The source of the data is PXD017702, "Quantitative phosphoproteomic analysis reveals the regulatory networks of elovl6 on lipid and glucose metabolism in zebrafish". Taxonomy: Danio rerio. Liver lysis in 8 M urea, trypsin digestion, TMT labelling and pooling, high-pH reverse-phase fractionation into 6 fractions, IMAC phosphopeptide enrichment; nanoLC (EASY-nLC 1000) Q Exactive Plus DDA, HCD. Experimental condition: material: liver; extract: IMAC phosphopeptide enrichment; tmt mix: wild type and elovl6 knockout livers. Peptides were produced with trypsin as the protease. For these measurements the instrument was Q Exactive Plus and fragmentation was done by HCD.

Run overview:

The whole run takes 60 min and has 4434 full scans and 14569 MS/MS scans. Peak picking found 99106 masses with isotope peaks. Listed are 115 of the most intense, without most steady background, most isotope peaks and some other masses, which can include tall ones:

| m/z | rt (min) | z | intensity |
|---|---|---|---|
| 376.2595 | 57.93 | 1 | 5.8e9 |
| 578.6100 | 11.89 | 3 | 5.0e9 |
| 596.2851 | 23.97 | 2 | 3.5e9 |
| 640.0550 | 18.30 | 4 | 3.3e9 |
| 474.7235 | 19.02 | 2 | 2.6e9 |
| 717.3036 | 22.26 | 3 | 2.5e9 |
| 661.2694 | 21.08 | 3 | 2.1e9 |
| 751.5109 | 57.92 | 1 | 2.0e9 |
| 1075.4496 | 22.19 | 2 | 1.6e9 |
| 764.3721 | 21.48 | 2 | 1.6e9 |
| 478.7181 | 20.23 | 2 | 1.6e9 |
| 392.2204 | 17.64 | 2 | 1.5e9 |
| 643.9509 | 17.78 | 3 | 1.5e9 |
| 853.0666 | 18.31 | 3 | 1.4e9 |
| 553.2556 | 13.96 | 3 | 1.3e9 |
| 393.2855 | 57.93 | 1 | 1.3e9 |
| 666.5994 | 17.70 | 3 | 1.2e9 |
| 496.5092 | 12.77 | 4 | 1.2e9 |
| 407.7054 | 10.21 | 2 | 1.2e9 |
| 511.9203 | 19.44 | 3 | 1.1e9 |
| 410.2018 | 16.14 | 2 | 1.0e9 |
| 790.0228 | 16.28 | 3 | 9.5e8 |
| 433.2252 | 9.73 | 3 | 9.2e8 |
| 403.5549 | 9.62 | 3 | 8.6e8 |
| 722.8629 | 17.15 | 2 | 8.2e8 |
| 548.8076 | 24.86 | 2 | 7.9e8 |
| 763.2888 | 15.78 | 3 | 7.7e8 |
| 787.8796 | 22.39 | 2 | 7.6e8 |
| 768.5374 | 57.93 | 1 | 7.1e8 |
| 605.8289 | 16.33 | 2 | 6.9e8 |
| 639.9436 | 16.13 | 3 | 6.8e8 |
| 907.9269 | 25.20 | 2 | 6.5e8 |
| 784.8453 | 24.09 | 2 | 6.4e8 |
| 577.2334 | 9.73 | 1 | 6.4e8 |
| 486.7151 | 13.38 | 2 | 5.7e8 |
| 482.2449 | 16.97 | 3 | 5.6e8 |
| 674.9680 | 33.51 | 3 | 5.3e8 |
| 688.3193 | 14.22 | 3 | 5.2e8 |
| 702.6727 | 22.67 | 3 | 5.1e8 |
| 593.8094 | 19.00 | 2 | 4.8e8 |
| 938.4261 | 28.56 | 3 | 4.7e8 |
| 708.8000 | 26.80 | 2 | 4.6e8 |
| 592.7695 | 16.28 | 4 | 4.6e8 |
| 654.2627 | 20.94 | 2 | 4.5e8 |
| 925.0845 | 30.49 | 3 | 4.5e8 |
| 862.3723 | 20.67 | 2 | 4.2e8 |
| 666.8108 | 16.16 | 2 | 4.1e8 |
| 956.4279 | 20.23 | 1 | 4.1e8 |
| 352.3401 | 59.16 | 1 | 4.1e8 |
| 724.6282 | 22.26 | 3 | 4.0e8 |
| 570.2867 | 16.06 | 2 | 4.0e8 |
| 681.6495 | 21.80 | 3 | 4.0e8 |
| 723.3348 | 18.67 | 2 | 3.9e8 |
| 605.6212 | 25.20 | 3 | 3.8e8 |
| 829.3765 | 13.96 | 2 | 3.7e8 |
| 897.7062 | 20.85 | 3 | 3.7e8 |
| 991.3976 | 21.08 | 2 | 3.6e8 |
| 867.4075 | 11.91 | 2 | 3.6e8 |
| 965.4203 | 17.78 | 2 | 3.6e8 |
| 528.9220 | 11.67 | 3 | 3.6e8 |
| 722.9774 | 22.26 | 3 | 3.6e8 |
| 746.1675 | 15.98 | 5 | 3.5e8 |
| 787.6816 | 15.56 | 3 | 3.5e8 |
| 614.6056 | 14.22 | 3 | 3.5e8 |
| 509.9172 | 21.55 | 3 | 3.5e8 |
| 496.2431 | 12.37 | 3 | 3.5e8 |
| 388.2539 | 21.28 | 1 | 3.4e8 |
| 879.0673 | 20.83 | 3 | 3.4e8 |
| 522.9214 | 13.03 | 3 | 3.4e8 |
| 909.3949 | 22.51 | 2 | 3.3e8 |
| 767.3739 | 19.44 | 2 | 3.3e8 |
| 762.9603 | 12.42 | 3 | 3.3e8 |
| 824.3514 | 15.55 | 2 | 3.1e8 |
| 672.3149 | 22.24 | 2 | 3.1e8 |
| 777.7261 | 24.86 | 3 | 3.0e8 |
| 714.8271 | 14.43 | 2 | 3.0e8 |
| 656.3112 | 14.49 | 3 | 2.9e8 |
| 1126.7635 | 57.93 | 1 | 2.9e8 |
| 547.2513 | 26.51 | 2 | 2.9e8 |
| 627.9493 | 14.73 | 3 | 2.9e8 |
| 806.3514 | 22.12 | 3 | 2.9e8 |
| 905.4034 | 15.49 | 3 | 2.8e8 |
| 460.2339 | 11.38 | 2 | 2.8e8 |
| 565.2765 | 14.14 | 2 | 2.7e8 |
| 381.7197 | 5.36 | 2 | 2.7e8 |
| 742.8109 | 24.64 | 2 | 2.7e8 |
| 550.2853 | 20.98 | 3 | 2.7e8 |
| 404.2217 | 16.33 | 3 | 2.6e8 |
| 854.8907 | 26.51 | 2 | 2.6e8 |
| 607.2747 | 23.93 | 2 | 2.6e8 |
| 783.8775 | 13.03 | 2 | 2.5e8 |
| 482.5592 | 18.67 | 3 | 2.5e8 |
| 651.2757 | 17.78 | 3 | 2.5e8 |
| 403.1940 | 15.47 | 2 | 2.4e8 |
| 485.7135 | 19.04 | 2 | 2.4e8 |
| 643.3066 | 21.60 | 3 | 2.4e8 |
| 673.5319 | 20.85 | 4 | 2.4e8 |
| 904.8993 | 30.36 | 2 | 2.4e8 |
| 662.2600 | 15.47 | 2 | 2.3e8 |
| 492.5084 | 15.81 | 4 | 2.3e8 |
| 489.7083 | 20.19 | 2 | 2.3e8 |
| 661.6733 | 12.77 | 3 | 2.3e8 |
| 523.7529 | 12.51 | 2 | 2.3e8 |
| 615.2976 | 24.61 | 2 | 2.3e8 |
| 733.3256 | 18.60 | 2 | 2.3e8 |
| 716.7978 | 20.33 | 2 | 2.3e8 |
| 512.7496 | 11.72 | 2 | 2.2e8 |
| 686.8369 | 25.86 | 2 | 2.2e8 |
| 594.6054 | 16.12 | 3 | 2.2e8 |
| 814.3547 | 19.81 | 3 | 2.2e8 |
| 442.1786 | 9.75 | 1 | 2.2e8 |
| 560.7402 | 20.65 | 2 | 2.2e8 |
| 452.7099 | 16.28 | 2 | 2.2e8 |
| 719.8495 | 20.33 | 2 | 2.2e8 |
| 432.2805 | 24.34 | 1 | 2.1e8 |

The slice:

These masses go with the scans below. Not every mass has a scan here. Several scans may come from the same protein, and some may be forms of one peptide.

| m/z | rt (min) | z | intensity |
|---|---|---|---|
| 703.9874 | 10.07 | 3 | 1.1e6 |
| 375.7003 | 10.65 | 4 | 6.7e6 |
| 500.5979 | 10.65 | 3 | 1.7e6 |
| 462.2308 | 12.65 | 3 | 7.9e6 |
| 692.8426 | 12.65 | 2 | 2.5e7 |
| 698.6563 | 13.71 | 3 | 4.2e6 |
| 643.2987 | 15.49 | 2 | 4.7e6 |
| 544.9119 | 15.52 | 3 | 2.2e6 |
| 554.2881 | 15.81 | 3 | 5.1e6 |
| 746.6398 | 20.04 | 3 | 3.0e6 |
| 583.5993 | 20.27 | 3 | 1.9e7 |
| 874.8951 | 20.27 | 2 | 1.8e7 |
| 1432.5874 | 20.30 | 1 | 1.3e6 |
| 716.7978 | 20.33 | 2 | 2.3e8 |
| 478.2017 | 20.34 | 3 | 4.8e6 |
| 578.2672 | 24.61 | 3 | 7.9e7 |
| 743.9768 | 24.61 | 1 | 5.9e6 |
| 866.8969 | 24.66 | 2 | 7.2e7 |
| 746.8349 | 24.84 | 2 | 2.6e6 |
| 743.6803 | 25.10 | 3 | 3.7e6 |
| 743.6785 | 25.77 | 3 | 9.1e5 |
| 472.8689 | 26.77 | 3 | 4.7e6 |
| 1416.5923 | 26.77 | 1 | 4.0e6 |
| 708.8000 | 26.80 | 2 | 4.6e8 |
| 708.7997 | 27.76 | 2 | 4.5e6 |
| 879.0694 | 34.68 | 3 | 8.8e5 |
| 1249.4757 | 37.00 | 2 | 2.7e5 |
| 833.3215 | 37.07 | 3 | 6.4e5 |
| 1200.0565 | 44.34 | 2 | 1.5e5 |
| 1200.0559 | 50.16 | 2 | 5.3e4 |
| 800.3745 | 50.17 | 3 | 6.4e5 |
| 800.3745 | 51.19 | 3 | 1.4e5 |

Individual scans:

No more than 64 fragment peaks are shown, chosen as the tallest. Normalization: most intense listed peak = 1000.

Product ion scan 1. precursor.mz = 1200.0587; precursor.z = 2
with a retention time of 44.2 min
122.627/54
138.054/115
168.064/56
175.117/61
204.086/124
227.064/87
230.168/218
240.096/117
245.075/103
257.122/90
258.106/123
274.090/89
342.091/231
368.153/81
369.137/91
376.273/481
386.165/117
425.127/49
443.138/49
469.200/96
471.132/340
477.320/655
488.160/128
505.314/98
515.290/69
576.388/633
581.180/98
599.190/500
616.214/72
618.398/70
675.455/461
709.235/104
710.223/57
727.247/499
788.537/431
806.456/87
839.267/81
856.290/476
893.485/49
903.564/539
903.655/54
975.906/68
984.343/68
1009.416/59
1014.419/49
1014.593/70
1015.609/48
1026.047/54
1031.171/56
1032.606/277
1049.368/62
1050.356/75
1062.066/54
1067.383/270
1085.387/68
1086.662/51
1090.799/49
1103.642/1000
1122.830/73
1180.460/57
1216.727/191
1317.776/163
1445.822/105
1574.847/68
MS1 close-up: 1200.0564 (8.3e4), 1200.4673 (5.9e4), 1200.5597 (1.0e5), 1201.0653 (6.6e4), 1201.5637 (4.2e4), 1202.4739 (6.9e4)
Peptide candidates:
* [+42.0106]-S[+79.9663]DDEQQEQTIAEDLVVTK[+229.1629], firm
Explained peaks:
227.064,b2-98
230.168,tag ion
240.096,int EQ-18
245.075,int DE
257.122,int QQ
258.106,int EQ
342.091,b3-98
368.153,int EQQ-18
376.273,y1
386.165,int EQQ
471.132,b4-98
477.320,y2
488.160,int DDEQ
576.388,y3
599.190,b5-98
675.455,y4
727.247,b6-98
788.537,y5
856.290,b7-98
903.564,y6
984.343,b8-98
1014.593,y7-18
1032.606,y7
1085.387,b9-98
1103.642,y8
1216.727,y9
1317.776,y10
1445.822,y11

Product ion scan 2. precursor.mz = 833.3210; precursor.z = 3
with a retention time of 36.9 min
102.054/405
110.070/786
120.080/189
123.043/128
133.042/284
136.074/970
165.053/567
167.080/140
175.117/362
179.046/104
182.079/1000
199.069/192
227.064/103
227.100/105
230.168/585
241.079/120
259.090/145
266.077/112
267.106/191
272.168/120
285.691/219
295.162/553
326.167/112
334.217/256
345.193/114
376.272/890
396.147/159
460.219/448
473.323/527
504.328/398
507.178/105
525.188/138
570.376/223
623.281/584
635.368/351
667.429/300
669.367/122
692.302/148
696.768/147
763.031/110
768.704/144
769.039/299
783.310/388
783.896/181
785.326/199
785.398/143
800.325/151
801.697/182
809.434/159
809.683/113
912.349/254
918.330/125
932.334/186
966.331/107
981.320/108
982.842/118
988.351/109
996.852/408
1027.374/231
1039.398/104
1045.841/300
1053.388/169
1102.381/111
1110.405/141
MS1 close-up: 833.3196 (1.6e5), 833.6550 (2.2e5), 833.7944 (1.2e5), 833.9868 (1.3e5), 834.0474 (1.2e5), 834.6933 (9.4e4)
Peptide candidates:
* [+229.1629]-DDYC[+57.0215]EDT[+79.9663]NDEEEHEILY, firm
Explained peaks:
102.054,Imm-E
110.070,Imm-H
133.042,Imm-C(cam)
136.074,Imm-Y
182.079,y1
230.168,tag ion
241.079,int EE-18
259.090,int EE
267.106,int EH
295.162,y2
345.193,b1
396.147,int EEH
460.219,b2
525.188,int EEEH
623.281,b3
783.310,b4
912.349,b5
932.334,b13-98(2+)
981.320,b13(2+)
996.852,b14-98(2+)
1027.374,b6
1045.841,b14(2+)
1053.388,b15-98(2+)
1102.381,b15(2+)
1110.405,b7-98

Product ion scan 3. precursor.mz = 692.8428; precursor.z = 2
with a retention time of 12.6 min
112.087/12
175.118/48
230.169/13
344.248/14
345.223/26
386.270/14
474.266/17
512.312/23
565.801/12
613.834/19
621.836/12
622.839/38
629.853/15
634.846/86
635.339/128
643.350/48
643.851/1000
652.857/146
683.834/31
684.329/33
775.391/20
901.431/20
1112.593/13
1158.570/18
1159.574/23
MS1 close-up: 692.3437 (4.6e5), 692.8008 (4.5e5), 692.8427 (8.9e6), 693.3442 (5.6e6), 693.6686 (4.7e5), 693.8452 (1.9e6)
Peptide candidates:
* [+229.1629]-RGS[+79.9663]ATEEAVR, firm
Explained peaks:
112.087,Imm-R-17
175.118,y1
230.169,tag ion
345.223,y3
386.270,b1
474.266,y4
512.312,b3-98
643.851,p-98(2+)
683.834,p-18(2+)
684.329,p-17(2+)
775.391,y7
901.431,y9-98
1112.593,b9-98

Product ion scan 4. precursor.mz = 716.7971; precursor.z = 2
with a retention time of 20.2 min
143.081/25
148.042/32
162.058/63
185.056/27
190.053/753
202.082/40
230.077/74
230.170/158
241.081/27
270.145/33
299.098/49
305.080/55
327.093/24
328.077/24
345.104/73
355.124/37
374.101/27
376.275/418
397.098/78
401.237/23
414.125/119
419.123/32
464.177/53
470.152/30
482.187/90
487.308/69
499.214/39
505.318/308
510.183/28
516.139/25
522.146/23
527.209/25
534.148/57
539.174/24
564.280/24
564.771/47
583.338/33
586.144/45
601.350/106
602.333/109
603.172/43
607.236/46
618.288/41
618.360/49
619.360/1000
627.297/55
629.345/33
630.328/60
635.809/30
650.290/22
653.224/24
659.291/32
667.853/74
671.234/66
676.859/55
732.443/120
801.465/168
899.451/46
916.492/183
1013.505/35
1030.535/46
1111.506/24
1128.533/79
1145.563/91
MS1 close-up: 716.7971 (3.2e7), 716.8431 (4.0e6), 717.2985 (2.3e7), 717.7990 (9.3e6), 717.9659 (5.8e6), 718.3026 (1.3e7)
Peptide candidates:
* [+42.0106]-M[+15.9949]DNDS[+79.9663]INEK[+229.1629], firm
Explained peaks:
162.058,a1
190.053,b1
202.082,int DN-28
230.077,int DN
230.170,tag ion
241.081,b2-64
305.080,b2
345.104,int DND
355.124,b3-64
376.275,y1
401.237,y5-98(2+)
419.123,b3
470.152,b4-64
487.308,y2-18
505.318,y2
516.139,b4-18
534.148,b4
601.350,y3-18
602.333,y3-17
603.172,b5-98
619.360,y3
732.443,y4
801.465,y5-98
916.492,y6-98
1030.535,y7-98
1145.563,y8-98

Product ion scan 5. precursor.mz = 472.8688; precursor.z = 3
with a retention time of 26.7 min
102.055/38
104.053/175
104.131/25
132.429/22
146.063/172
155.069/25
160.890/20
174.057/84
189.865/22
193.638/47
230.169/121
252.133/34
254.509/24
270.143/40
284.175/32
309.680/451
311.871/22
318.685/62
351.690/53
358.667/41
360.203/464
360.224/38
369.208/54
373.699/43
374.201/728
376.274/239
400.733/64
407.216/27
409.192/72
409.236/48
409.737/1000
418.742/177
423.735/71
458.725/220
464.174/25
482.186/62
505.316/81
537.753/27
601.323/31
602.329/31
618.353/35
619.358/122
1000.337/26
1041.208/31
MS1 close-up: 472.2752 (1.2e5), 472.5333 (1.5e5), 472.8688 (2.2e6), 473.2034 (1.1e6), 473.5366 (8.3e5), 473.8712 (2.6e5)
Compared with scan 4, this peptide measures about 16.00 Da lighter. Shared peaks include that scan's y1, y2 and y3. Shifted by that mass: that scan's b1 to 174.057.
Peptide candidates:
* [+42.0106]-MDNDS[+79.9663]INEK[+229.1629], firm
Explained peaks:
102.055,Imm-E
104.053,Imm-M
146.063,a1
174.057,b1
230.169,tag ion
376.274,y1
505.316,y2
602.329,y3-17
619.358,y3

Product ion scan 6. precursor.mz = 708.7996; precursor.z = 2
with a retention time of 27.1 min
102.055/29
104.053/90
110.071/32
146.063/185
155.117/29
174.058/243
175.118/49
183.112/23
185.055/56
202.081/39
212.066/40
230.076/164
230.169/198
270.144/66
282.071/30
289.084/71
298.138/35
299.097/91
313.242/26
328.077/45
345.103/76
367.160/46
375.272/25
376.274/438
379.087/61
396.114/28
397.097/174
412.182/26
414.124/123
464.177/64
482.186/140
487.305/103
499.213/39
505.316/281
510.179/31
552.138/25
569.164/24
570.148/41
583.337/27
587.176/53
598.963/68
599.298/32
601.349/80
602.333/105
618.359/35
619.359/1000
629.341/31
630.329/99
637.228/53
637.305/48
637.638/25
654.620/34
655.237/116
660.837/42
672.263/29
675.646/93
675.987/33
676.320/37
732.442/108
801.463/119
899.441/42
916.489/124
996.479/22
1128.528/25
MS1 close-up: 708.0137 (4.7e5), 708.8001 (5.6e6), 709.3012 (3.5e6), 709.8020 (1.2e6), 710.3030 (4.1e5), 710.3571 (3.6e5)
The same neutral mass as scan 5, at another charge and at about the same time. Recurring here: that scan's b1, y1, y2 and y3.
Peptide candidates:
* [+42.0106]-MDNDS[+79.9663]INEK[+229.1629], firm
Explained peaks:
102.055,Imm-E
104.053,Imm-M
146.063,a1
174.058,b1
202.081,int DN-28
230.076,int DN
230.169,tag ion
289.084,b2
345.103,int DND
376.274,y1
396.114,int DS[+79.9663]I
487.305,y2-18
505.316,y2
587.176,b5-98
601.349,y3-18
602.333,y3-17
619.359,y3
732.442,y4
801.463,y5-98
899.441,y5
916.489,y6-98

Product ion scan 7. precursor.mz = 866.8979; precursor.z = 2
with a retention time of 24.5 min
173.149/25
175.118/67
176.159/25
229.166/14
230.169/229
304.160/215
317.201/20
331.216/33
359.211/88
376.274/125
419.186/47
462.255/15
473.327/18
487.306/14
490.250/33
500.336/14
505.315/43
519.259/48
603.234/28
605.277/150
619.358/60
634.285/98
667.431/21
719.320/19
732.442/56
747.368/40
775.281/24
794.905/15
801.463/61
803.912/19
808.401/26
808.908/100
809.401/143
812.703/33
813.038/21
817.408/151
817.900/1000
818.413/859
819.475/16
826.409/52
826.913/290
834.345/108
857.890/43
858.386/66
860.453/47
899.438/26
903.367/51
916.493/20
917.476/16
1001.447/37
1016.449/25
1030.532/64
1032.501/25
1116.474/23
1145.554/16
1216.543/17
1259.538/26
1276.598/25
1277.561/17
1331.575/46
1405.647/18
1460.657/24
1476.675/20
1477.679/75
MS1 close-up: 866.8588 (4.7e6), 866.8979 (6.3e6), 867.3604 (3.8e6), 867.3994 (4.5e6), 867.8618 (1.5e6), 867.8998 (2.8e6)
Relative to scan 6, this peptide measures about 316.20 Da heavier. The peaks in common include that scan's y1, y2, y3, y4 and y5. Moved by the same mass: that scan's b1 to 490.250 (b2 here), b2 to 605.277 (b3 here).
Peptide candidates:
* [+229.1629]-EMDNDS[+79.9663]INEK[+229.1629], firm
Explained peaks:
230.169,tag ion
331.216,a1
359.211,b1
376.274,y1
462.255,a2
487.306,y2-18
490.250,b2
505.315,y2
605.277,b3
619.358,y3
719.320,b4
732.442,y4
801.463,y5-98
817.900,p-98(2+)
834.345,b5
857.890,p-18(2+)
858.386,p-17(2+)
899.438,y5
903.367,b6-98
916.493,y6-98
1016.449,b7-98
1030.532,y7-98
1145.554,y8-98
1259.538,b9-98
1276.598,y9-98

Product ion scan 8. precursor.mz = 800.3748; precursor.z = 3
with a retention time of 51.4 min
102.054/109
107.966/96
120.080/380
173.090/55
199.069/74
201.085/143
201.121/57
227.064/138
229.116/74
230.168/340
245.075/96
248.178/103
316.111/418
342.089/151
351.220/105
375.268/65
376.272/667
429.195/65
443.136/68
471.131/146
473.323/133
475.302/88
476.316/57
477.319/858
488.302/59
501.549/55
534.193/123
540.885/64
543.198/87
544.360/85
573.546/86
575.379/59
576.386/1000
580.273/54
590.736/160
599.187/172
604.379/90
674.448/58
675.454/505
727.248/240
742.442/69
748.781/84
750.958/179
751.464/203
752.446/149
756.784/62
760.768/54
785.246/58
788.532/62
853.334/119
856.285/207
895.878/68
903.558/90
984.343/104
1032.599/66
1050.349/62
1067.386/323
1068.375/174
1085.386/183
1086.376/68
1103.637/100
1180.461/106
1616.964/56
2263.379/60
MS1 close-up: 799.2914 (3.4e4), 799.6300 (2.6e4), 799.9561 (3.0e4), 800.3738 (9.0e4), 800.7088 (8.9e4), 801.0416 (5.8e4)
Same neutral mass as scan 1, at another charge, but 7 min later. The peaks in common include scan 1's y1, y2, y3, y4, y5, y6, y7 and y8.
Peptide candidates:
* [+42.0106]-S[+79.9663]DDEQQEQTIAEDLVVTK[+229.1629], firm
Explained peaks:
102.054,Imm-E
173.090,int AE-28
201.085,int AE
201.121,int VT
227.064,b2-98
229.116,int DL
230.168,tag ion
245.075,int DE
316.111,int AED
342.089,b3-98
376.272,y1
429.195,int IAED
471.131,b4-98
477.319,y2
576.386,y3
599.187,b5-98
675.454,y4
727.248,b6-98
788.532,y5
856.285,b7-98
903.558,y6
984.343,b8-98
1032.599,y7
1085.386,b9-98
1103.637,y8

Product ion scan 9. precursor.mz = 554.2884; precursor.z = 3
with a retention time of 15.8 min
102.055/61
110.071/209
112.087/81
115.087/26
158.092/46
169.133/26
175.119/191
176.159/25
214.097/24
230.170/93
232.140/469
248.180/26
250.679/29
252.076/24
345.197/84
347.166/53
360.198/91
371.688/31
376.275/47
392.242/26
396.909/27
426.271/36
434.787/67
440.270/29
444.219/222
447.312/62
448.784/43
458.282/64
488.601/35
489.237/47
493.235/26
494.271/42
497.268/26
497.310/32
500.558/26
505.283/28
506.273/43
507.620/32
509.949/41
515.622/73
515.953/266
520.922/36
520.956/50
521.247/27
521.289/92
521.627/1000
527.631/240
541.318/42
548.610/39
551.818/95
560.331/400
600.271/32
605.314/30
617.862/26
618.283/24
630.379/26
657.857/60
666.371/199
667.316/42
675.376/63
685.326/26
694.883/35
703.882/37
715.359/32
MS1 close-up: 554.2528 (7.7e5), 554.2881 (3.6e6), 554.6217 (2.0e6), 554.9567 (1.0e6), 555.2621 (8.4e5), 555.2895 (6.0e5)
Peptide candidates:
* [+229.1629]-RRPSGLPGS[+79.9663]PN[+0.9840]GR, good
Explained peaks:
112.087,Imm-R-17
158.092,y1-17
175.119,y1
214.097,y4-17(2+)
230.170,tag ion
232.140,y2
347.166,y3
392.242,b5(2+)
440.270,b6-17(2+)
444.219,y4
448.784,b6(2+)
497.310,b7(2+)
521.627,p-98(3+)
548.610,p-17(3+)
560.331,b9-98(2+)
666.371,b11-98(2+)
667.316,y7-98
694.883,b12-98(2+)
715.359,b11(2+)

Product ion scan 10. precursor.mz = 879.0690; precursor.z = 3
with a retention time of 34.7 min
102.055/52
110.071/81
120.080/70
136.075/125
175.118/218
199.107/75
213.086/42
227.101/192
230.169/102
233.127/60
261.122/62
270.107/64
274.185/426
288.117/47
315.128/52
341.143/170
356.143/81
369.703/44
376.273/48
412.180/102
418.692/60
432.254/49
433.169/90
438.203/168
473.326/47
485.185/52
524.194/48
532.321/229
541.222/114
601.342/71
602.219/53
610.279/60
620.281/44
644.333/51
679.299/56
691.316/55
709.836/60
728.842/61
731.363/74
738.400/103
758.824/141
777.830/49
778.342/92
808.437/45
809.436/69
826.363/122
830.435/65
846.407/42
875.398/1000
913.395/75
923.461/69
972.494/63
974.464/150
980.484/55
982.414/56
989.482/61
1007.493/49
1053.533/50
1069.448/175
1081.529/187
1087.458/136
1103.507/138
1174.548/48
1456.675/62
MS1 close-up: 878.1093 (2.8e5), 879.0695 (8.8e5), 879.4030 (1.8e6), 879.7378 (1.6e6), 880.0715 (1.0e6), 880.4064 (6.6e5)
Peptide candidates:
* [+42.0106]-TSGYK[+229.1629]DGTPEEEYAHS[+79.9663]PFIR, firm
Explained peaks:
102.055,Imm-E
110.071,Imm-H
120.080,Imm-F
136.075,Imm-Y
175.118,y1
213.086,b2-18
230.169,tag ion
270.107,b3-18
288.117,b3
356.143,int PEE
369.703,y6-98(2+)
418.692,y6(2+)
433.169,b4-18
485.185,int PEEE
532.321,y4
601.342,y5-98
709.836,b11-18(2+)
728.842,y12-98(2+)
738.400,y6-98
777.830,y12(2+)
808.437,b5
809.436,y7-98
846.407,p-98(3+)
923.461,b6
972.494,y8-98
980.484,b7
1053.533,a8
1081.529,b8
1456.675,y12-98

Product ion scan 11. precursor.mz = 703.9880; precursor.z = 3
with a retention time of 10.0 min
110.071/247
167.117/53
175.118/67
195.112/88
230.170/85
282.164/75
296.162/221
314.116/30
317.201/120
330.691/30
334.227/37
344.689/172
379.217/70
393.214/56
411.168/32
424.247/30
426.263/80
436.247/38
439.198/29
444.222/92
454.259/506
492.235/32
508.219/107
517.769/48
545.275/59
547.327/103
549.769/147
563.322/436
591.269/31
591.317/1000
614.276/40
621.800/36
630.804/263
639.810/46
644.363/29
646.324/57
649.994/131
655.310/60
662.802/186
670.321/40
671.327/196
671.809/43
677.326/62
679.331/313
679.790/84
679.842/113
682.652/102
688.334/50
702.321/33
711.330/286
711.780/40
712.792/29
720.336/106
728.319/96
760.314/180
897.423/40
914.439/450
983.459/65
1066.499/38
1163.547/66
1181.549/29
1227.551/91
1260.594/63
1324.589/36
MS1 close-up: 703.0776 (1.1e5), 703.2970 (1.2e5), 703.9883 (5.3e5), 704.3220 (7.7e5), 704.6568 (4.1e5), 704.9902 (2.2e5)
Peptide candidates:
* [+229.1629]-SHHPPPM[+15.9949]S[+79.9663]PGNTGQANR, firm
Explained peaks:
110.071,Imm-H
167.117,int PP-28
175.118,y1
195.112,int PP
230.170,tag ion
296.162,b3(2+)
317.201,b1
344.689,b4(2+)
393.214,b5(2+)
426.263,a2
436.247,b2-18
439.198,int PPPM[+15.9949]
454.259,b2
492.235,y10-98(2+)
545.275,y5
549.769,b8-98(2+)
563.322,a3
591.317,b3
614.276,y12-98(2+)
646.324,y6
662.802,y13-98(2+)
671.327,p-98(3+)
682.652,p-64(3+)
711.330,y14-98(2+)
728.319,y14-64(2+)
760.314,y14(2+)
914.439,y9
983.459,y10-98
1227.551,y12-98
1324.589,y13-98

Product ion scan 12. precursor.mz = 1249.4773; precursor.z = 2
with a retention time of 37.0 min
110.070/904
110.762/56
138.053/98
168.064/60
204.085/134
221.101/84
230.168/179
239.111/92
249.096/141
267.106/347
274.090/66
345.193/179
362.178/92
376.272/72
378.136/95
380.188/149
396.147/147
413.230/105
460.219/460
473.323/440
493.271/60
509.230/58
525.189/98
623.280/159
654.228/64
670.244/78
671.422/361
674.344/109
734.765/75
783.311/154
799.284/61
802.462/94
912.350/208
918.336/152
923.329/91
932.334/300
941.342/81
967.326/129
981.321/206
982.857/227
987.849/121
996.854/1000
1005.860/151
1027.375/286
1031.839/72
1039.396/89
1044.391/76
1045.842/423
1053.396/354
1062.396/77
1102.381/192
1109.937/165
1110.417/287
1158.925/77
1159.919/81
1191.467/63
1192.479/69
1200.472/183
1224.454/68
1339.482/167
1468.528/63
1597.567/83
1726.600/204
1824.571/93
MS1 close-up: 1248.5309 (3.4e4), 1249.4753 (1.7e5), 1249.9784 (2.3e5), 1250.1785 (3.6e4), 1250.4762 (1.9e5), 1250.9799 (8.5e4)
Same neutral mass as scan 2, at another charge and at about the same time. The peaks in common include scan 2's b2, b3, b4, b5, b6, b13(2+), b14(2+) and b15(2+).
Peptide candidates:
* [+229.1629]-DDYC[+57.0215]EDT[+79.9663]NDEEEHEILY, firm
Explained peaks:
110.070,Imm-H
230.168,tag ion
239.111,int EH-28
249.096,int EH-18
267.106,int EH
345.193,b1
362.178,int HEI-18
378.136,int EEH-18
380.188,int HEI
396.147,int EEH
460.219,b2
493.271,int HEIL
509.230,int EHEI
525.189,int EEEH
623.280,b3
674.344,y5
783.311,b4
912.350,b5
932.334,b13-98(2+)
981.321,b13(2+)
996.854,b14-98(2+)
1027.375,b6
1045.842,b14(2+)
1053.396,b15-98(2+)
1102.381,b15(2+)
1109.937,b16-98(2+)
1110.417,b7-98
1158.925,b16(2+)
1200.472,p-98(2+)
1224.454,b8-98
1339.482,b9-98
1468.528,b10-98
1597.567,b11-98
1726.600,b12-98
1824.571,b12

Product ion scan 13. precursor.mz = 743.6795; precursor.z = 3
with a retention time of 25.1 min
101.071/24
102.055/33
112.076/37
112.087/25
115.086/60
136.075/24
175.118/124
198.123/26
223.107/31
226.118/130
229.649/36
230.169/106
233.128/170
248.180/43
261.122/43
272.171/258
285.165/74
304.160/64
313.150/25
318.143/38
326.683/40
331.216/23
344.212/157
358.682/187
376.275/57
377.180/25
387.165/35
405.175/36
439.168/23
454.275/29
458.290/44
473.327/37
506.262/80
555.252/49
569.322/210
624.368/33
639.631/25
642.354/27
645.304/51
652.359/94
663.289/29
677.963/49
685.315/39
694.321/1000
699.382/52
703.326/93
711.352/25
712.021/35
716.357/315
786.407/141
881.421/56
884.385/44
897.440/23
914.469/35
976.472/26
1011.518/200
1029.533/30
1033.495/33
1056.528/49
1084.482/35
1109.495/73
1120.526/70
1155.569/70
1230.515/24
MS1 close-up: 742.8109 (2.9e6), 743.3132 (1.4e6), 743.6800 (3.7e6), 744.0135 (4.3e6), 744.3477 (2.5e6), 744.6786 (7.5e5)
Peptide candidates:
* [+229.1629]-NPQM[+15.9949]PYGSPQSGSTLS[+79.9663]PR, firm
Explained peaks:
101.071,Imm-Q
112.087,Imm-R-17
136.075,Imm-Y
175.118,y1
198.123,int PQ-28
226.118,int PQ
230.169,tag ion
233.128,int PY-28
261.122,int PY
272.171,y2
313.150,int SPQ
318.143,int PYG
344.212,b1
405.175,int PYGS
439.168,y3
454.275,y4-98
506.262,y10-98(2+)
555.252,y10(2+)
569.322,b3
642.354,y6-98
652.359,b4-64
699.382,y7-98
716.357,b4
786.407,y8-98
884.385,y8
914.469,y9-98
976.472,b6
1011.518,y10-98
1033.495,b7
1056.528,b8-64
1109.495,y10
1120.526,b8
1155.569,y12-98

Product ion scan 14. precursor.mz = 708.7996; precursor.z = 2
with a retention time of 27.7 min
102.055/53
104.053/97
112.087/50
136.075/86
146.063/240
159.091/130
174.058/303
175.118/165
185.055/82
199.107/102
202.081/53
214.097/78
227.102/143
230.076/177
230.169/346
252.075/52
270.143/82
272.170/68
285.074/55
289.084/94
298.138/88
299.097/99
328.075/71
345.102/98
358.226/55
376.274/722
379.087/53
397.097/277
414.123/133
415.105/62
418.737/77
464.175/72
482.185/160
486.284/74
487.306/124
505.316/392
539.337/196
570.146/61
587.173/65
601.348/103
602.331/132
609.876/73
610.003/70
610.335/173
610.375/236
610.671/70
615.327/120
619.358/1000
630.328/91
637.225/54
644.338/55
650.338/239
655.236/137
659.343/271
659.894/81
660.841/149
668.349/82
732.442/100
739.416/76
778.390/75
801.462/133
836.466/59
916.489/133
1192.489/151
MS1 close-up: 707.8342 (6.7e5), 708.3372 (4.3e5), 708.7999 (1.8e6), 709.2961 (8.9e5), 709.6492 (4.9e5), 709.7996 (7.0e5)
The same precursor as scan 6. Recurring here: that scan's b1, b2, y1, y2, y3 and y4.
Peptide candidates:
* [+42.0106]-MDNDS[+79.9663]INEK[+229.1629], firm
Explained peaks:
102.055,Imm-E
104.053,Imm-M
146.063,a1
174.058,b1
230.169,tag ion
289.084,b2
345.102,int DND
376.274,y1
487.306,y2-18
505.316,y2
587.173,b5-98
601.348,y3-18
602.331,y3-17
619.358,y3
732.442,y4
801.462,y5-98
916.489,y6-98

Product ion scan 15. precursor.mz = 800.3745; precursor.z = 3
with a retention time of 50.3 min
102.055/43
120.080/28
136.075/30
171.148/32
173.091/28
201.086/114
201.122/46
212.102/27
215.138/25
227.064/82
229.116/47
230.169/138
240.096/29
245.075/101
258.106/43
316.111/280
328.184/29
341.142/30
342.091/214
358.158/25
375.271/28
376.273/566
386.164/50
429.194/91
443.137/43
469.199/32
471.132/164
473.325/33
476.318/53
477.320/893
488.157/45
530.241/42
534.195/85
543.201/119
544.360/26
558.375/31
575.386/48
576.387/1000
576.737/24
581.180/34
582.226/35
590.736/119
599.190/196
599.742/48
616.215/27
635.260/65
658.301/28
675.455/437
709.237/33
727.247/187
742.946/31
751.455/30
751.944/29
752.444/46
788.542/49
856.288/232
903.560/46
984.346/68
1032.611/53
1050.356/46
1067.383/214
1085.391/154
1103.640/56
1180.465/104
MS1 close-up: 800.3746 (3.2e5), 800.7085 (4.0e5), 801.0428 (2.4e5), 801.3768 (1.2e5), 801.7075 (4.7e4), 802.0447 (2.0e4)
Same precursor as scan 8. Recurring here: scan 8's y1, y2, y3, y4, y5, y6, y7 and y8.
Peptide candidates:
* [+42.0106]-S[+79.9663]DDEQQEQTIAEDLVVTK[+229.1629], firm
Explained peaks:
102.055,Imm-E
173.091,int AE-28
201.086,int AE
201.122,int VT
215.138,int TI
227.064,b2-98
229.116,int DL
230.169,tag ion
240.096,int EQ-18
245.075,int DE
258.106,int EQ
316.111,int AED
328.184,int DLV
342.091,b3-98
358.158,int EDL
376.273,y1
386.164,int EQQ
429.194,int IAED
471.132,b4-98
477.320,y2
488.157,int DDEQ
558.375,y3-18
576.387,y3
599.190,b5-98
675.455,y4
727.247,b6-98
788.542,y5
856.288,b7-98
903.560,y6
984.346,b8-98
1032.611,y7
1085.391,b9-98
1103.640,y8

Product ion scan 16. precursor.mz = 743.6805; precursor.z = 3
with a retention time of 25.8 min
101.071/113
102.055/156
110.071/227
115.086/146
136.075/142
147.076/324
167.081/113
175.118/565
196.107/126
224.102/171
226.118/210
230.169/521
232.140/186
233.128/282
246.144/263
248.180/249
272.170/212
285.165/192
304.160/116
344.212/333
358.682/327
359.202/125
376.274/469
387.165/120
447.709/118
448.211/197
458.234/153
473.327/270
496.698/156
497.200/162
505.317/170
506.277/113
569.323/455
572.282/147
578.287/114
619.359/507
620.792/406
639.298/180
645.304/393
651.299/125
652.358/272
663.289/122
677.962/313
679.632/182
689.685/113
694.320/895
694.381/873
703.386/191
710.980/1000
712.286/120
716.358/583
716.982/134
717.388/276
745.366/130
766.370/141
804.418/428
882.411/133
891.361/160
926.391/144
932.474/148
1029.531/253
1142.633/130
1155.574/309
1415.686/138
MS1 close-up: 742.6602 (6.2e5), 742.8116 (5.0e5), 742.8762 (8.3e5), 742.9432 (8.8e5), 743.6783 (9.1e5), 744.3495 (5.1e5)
The same precursor as scan 13. A modification may sit on another residue here, which would move the fragments between the two sites. Recurring here: scan 13's b1, b3, b4, y1 and y2.
Peptide candidates:
* [+229.1629]-NPQM[+15.9949]PYGS[+79.9663]PQSGSTLSPR, firm
Explained peaks:
101.071,Imm-Q
136.075,Imm-Y
175.118,y1
230.169,tag ion
272.170,y2
344.212,b1
359.202,y3
569.323,b3
578.287,y12-98(2+)
652.358,b4-64
716.358,b4
717.388,y7
804.418,y8
932.474,y9
1029.531,y10
1155.574,y12-98
1415.686,y14-98

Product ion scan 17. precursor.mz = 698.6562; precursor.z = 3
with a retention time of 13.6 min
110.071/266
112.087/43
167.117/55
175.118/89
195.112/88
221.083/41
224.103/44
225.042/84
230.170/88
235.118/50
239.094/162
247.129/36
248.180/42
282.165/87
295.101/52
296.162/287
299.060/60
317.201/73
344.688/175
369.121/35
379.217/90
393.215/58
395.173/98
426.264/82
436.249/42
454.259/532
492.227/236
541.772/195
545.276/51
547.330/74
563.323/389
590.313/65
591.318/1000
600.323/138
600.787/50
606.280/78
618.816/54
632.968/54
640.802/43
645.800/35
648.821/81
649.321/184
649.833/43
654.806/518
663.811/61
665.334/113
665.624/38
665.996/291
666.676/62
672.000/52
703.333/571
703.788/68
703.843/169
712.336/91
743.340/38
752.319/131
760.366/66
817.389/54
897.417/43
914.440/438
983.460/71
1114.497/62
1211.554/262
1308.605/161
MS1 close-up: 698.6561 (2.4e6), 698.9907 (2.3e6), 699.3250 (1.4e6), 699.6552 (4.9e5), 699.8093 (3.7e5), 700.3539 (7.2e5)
Relative to scan 11, this peptide measures about 16.00 Da lighter. Recurring here: scan 11's b2, b3, b3(2+), b4(2+), b5(2+), y1, y5 and y9. Moved by the same mass, divided by the ion's charge: that scan's y14(2+) to 752.319.
Peptide candidates:
* [+229.1629]-SHHPPPMS[+79.9663]PGNTGQANR, firm
Explained peaks:
110.071,Imm-H
112.087,Imm-R-17
167.117,int PP-28
175.118,y1
195.112,int PP
230.170,tag ion
235.118,int HP
296.162,b3(2+)
317.201,b1
344.688,b4(2+)
393.215,b5(2+)
426.264,a2
436.249,b2-18
454.259,b2
541.772,b8-98(2+)
545.276,y5
563.323,a3
591.318,b3
606.280,y12-98(2+)
654.806,y13-98(2+)
665.996,p-98(3+)
703.333,y14-98(2+)
703.788,y13(2+)
743.340,y7-17
752.319,y14(2+)
760.366,y7
817.389,y8
897.417,y9-17
914.440,y9
983.460,y10-98
1114.497,y11-98
1211.554,y12-98
1308.605,y13-98

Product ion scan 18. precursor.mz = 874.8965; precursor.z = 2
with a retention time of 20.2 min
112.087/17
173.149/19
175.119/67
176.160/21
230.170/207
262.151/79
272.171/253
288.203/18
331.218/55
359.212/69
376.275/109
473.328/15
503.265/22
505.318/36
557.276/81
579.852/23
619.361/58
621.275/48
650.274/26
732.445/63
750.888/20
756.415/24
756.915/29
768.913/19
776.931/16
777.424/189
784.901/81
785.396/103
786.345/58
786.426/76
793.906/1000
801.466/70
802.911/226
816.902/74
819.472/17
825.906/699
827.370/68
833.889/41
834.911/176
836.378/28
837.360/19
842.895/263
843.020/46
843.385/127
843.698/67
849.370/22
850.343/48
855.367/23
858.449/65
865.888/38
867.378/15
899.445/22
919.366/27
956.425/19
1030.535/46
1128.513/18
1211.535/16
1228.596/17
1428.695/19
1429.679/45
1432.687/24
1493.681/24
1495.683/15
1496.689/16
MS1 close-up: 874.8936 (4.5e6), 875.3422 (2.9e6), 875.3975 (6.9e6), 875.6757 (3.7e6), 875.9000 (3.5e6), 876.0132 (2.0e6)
Compared with scan 7, the neutral mass is about 16.00 Da heavier. Shared peaks include scan 7's b1, y1, y2, y3, y4 and y5. Shifted by that mass: that scan's b3 to 621.275, b5 to 850.343.
Peptide candidates:
* [+229.1629]-EM[+15.9949]DNDS[+79.9663]INEK[+229.1629], firm
Explained peaks:
230.170,tag ion
331.218,a1
359.212,b1
376.275,y1
505.318,y2
557.276,b3-64
619.361,y3
621.275,b3
732.445,y4
786.345,b5-64
801.466,y5-98
825.906,p-98(2+)
842.895,p-64(2+)
850.343,b5
865.888,p-18(2+)
899.445,y5
919.366,b6-98
1030.535,y7-98
1128.513,y7

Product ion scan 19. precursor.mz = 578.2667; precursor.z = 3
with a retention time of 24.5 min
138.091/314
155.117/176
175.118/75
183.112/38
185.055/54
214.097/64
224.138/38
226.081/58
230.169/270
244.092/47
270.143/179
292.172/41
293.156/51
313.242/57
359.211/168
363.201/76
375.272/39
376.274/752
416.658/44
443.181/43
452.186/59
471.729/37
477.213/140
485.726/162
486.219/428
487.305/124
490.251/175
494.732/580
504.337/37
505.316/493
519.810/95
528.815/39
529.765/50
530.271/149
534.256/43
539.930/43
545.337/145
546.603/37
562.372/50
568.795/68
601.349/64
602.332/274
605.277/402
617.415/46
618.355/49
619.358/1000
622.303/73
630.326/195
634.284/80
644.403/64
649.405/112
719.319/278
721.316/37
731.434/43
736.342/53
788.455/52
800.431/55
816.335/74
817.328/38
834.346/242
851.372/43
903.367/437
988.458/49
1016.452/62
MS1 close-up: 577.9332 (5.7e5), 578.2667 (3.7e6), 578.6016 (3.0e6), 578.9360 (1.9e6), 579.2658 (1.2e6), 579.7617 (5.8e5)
Same neutral mass as scan 7, at another charge and at about the same time. Recurring here: that scan's b1, b2, b3, b4, b5, y1, y2 and y3.
Peptide candidates:
* [+229.1629]-EMDNDS[+79.9663]INEK[+229.1629], firm
Explained peaks:
226.081,int NE-18
230.169,tag ion
244.092,int NE
359.211,b1
376.274,y1
487.305,y2-18
490.251,b2
505.316,y2
601.349,y3-18
602.332,y3-17
605.277,b3
619.358,y3
719.319,b4
816.335,b5-18
834.346,b5
903.367,b6-98
1016.452,b7-98

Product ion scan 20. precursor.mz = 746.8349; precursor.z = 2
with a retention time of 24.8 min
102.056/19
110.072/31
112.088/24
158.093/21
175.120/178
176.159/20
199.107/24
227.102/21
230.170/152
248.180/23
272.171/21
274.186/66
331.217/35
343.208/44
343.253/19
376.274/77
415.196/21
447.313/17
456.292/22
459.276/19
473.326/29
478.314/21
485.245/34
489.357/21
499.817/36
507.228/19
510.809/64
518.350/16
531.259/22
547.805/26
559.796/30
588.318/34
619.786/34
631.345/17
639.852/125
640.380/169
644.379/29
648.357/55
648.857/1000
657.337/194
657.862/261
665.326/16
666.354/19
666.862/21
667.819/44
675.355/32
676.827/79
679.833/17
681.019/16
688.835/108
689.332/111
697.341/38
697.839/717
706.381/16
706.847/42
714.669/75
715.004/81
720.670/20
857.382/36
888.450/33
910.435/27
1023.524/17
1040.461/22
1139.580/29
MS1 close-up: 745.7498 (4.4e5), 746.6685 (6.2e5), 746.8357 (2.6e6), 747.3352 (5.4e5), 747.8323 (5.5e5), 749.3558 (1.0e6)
Peptide candidates:
* [+229.1629]-TQES[+79.9663]PSLS[+79.9663]VR, good
Explained peaks:
102.056,Imm-E
112.088,Imm-R-17
158.093,y1-17
175.120,y1
230.170,tag ion
274.186,y2
331.217,b1
343.208,y3-98
456.292,y4-98
459.276,b2
588.318,b3
640.380,y6-98
657.337,b4-98
697.839,p-98(2+)

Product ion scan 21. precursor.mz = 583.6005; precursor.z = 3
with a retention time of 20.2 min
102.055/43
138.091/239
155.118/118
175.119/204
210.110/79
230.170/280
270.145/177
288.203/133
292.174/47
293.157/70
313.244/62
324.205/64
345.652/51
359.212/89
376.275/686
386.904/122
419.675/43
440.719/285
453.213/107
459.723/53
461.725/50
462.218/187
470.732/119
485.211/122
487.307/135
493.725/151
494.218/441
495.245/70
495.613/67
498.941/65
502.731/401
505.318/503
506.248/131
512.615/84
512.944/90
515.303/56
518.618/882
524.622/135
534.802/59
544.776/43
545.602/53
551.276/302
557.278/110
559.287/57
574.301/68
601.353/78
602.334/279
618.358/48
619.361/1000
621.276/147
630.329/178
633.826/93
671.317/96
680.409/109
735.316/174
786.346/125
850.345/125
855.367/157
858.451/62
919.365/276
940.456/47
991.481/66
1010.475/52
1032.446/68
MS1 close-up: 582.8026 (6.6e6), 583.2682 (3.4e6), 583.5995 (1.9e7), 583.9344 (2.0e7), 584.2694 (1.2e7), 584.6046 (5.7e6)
Same neutral mass as scan 18, in a different charge state and at about the same time. The peaks in common include scan 18's b1, b3, b5, y1, y2 and y3.
Peptide candidates:
* [+229.1629]-EM[+15.9949]DNDS[+79.9663]INEK[+229.1629], firm
Explained peaks:
102.055,Imm-E
230.170,tag ion
359.212,b1
376.275,y1
487.307,y2-18
505.318,y2
506.248,b2
557.278,b3-64
601.353,y3-18
602.334,y3-17
619.361,y3
621.276,b3
671.317,b4-64
735.316,b4
786.346,b5-64
850.345,b5
919.365,b6-98
1032.446,b7-98

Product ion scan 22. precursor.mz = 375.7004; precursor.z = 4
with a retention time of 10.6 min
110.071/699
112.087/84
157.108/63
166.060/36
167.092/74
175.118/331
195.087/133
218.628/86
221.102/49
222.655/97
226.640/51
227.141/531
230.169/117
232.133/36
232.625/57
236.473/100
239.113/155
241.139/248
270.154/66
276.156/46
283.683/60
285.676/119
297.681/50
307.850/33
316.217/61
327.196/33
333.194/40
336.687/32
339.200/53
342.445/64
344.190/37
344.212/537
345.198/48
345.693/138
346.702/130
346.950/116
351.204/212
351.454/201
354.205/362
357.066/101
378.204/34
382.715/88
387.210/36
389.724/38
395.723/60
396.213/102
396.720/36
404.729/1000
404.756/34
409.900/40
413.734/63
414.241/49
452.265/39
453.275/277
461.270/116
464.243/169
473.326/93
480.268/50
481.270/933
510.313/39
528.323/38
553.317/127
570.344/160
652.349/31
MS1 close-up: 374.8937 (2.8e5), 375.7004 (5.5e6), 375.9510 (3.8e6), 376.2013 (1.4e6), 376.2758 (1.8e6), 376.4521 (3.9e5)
Peptide candidates:
* [+229.1629]-NHITHGS[+79.9663]LRR, good
Explained peaks:
110.071,Imm-H
112.087,Imm-R-17
157.108,y1-18
167.092,int HG-28
175.118,y1
195.087,int HG
221.102,int TH-18
222.655,y3(2+)
230.169,tag ion
232.133,b2-18(2+)
232.625,b2-17(2+)
239.113,int TH
241.139,b2(2+)
285.676,y5-98(2+)
297.681,b3(2+)
316.217,a1
339.200,b4-18(2+)
344.212,b1
351.204,p-98(4+)
351.454,p-98(4+) isotope
354.205,y6-98(2+)
404.729,y7-98(2+)
453.275,a2
461.270,y8-98(2+)
464.243,b2-17
481.270,b2
570.344,y5-98

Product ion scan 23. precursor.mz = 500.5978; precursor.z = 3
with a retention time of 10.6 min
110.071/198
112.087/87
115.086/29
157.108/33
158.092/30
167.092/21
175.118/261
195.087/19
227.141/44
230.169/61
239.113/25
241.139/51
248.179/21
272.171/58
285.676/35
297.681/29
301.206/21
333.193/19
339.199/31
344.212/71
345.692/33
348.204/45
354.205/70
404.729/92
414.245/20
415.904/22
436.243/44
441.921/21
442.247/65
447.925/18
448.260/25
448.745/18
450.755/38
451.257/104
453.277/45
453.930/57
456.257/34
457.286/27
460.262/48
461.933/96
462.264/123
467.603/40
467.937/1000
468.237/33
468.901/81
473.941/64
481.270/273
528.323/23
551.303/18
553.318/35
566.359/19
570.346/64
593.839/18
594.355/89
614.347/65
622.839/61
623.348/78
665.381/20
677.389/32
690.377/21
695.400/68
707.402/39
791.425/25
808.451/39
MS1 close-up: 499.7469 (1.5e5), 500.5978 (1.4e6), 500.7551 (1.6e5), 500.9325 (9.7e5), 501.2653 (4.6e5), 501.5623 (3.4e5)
The same neutral mass as scan 22, in a different charge state and at about the same time. Recurring here: that scan's b1, b2, b2(2+), b3(2+) and y1.
Peptide candidates:
* [+229.1629]-NHITHGS[+79.9663]LRR, firm
Explained peaks:
110.071,Imm-H
112.087,Imm-R-17
157.108,y1-18
158.092,y1-17
167.092,int HG-28
175.118,y1
195.087,int HG
230.169,tag ion
239.113,int TH
241.139,b2(2+)
285.676,y5-98(2+)
297.681,b3(2+)
339.199,b4-18(2+)
344.212,b1
348.204,b4(2+)
354.205,y6-98(2+)
404.729,y7-98(2+)
436.243,b6-18(2+)
453.277,a2
467.937,p-98(3+)
481.270,b2
566.359,a3
570.346,y5-98
594.355,b3
614.347,b9-98(2+)
677.389,b4-18
695.400,b4
707.402,y6-98
808.451,y7-98

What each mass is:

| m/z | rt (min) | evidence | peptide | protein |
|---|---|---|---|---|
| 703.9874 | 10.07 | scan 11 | [+229.1629]-SHHPPPM[+15.9949]S[+79.9663]PGNTGQANR | arid1ab |
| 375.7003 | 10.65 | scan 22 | [+229.1629]-NHITHGS[+79.9663]LRR | tns2a |
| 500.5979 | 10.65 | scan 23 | [+229.1629]-NHITHGS[+79.9663]LRR | tns2a |
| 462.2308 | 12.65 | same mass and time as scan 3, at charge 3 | [+229.1629]-RGS[+79.9663]ATEEAVR | arid1ab |
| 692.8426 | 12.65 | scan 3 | [+229.1629]-RGS[+79.9663]ATEEAVR | arid1ab |
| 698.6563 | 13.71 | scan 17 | [+229.1629]-SHHPPPMS[+79.9663]PGNTGQANR | arid1ab |
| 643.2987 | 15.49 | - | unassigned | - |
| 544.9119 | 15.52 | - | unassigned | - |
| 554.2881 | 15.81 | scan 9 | [+229.1629]-RRPSGLPGS[+79.9663]PN[+0.9840]GR | tns2a |
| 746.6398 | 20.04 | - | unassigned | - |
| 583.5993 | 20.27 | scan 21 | [+229.1629]-EM[+15.9949]DNDS[+79.9663]INEK[+229.1629] | cav1 |
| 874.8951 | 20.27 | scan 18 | [+229.1629]-EM[+15.9949]DNDS[+79.9663]INEK[+229.1629] | cav1 |
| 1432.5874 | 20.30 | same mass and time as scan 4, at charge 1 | [+42.0106]-M[+15.9949]DNDS[+79.9663]INEK[+229.1629] | cav1 |
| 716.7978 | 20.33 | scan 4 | [+42.0106]-M[+15.9949]DNDS[+79.9663]INEK[+229.1629] | cav1 |
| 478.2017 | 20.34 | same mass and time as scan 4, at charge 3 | [+42.0106]-M[+15.9949]DNDS[+79.9663]INEK[+229.1629] | cav1 |
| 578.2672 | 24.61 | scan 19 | [+229.1629]-EMDNDS[+79.9663]INEK[+229.1629] | cav1 |
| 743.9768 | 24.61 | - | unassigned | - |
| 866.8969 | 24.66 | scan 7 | [+229.1629]-EMDNDS[+79.9663]INEK[+229.1629] | cav1 |
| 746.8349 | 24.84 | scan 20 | [+229.1629]-TQES[+79.9663]PSLS[+79.9663]VR | tns2a |
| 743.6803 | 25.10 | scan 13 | [+229.1629]-NPQM[+15.9949]PYGSPQSGSTLS[+79.9663]PR | arid1ab |
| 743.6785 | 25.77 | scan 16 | [+229.1629]-NPQM[+15.9949]PYGS[+79.9663]PQSGSTLSPR | arid1ab |
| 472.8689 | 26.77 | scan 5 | [+42.0106]-MDNDS[+79.9663]INEK[+229.1629] | cav1 |
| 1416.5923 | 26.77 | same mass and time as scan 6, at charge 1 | [+42.0106]-MDNDS[+79.9663]INEK[+229.1629] | cav1 |
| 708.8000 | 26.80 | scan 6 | [+42.0106]-MDNDS[+79.9663]INEK[+229.1629] | cav1 |
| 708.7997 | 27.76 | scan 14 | [+42.0106]-MDNDS[+79.9663]INEK[+229.1629] | cav1 |
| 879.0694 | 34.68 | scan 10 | [+42.0106]-TSGYK[+229.1629]DGTPEEEYAHS[+79.9663]PFIR | cav1 |
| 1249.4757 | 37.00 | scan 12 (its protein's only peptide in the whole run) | [+229.1629]-DDYC[+57.0215]EDT[+79.9663]NDEEEHEILY | slc35h1 (rests on one peptide) |
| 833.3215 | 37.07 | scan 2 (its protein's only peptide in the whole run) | [+229.1629]-DDYC[+57.0215]EDT[+79.9663]NDEEEHEILY | slc35h1 (rests on one peptide) |
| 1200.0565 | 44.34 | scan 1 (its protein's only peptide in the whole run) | [+42.0106]-S[+79.9663]DDEQQEQTIAEDLVVTK[+229.1629] | pa2g4a (rests on one peptide) |
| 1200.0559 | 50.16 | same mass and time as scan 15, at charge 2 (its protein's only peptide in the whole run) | [+42.0106]-S[+79.9663]DDEQQEQTIAEDLVVTK[+229.1629] | pa2g4a (rests on one peptide) |
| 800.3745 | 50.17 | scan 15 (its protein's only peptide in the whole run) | [+42.0106]-S[+79.9663]DDEQQEQTIAEDLVVTK[+229.1629] | pa2g4a (rests on one peptide) |
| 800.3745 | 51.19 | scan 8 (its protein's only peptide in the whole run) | [+42.0106]-S[+79.9663]DDEQQEQTIAEDLVVTK[+229.1629] | pa2g4a (rests on one peptide) |

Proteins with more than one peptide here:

- Scans 3, 11, 13, 16 and 17: 3 peptides of AT-rich interactive domain-containing protein 1A (arid1ab, A0A8M9PSC1). These scans cover residues 281-297, 715-732 and 1894-1903 of its 2261 residues.
- Scans 4, 5, 6, 7, 10, 14, 18, 19 and 21: 3 peptides of Caveolin (cav1, Q6YLH9). These scans cover residues 2-21 and 33-42 of its 181 residues.
- Scans 9, 20, 22 and 23: 3 peptides of Tensin-2 isoform X1 (tns2a, A0A8M9PL00). These scans cover residues 982-991, 1019-1028 and 1274-1286 of its 1616 residues.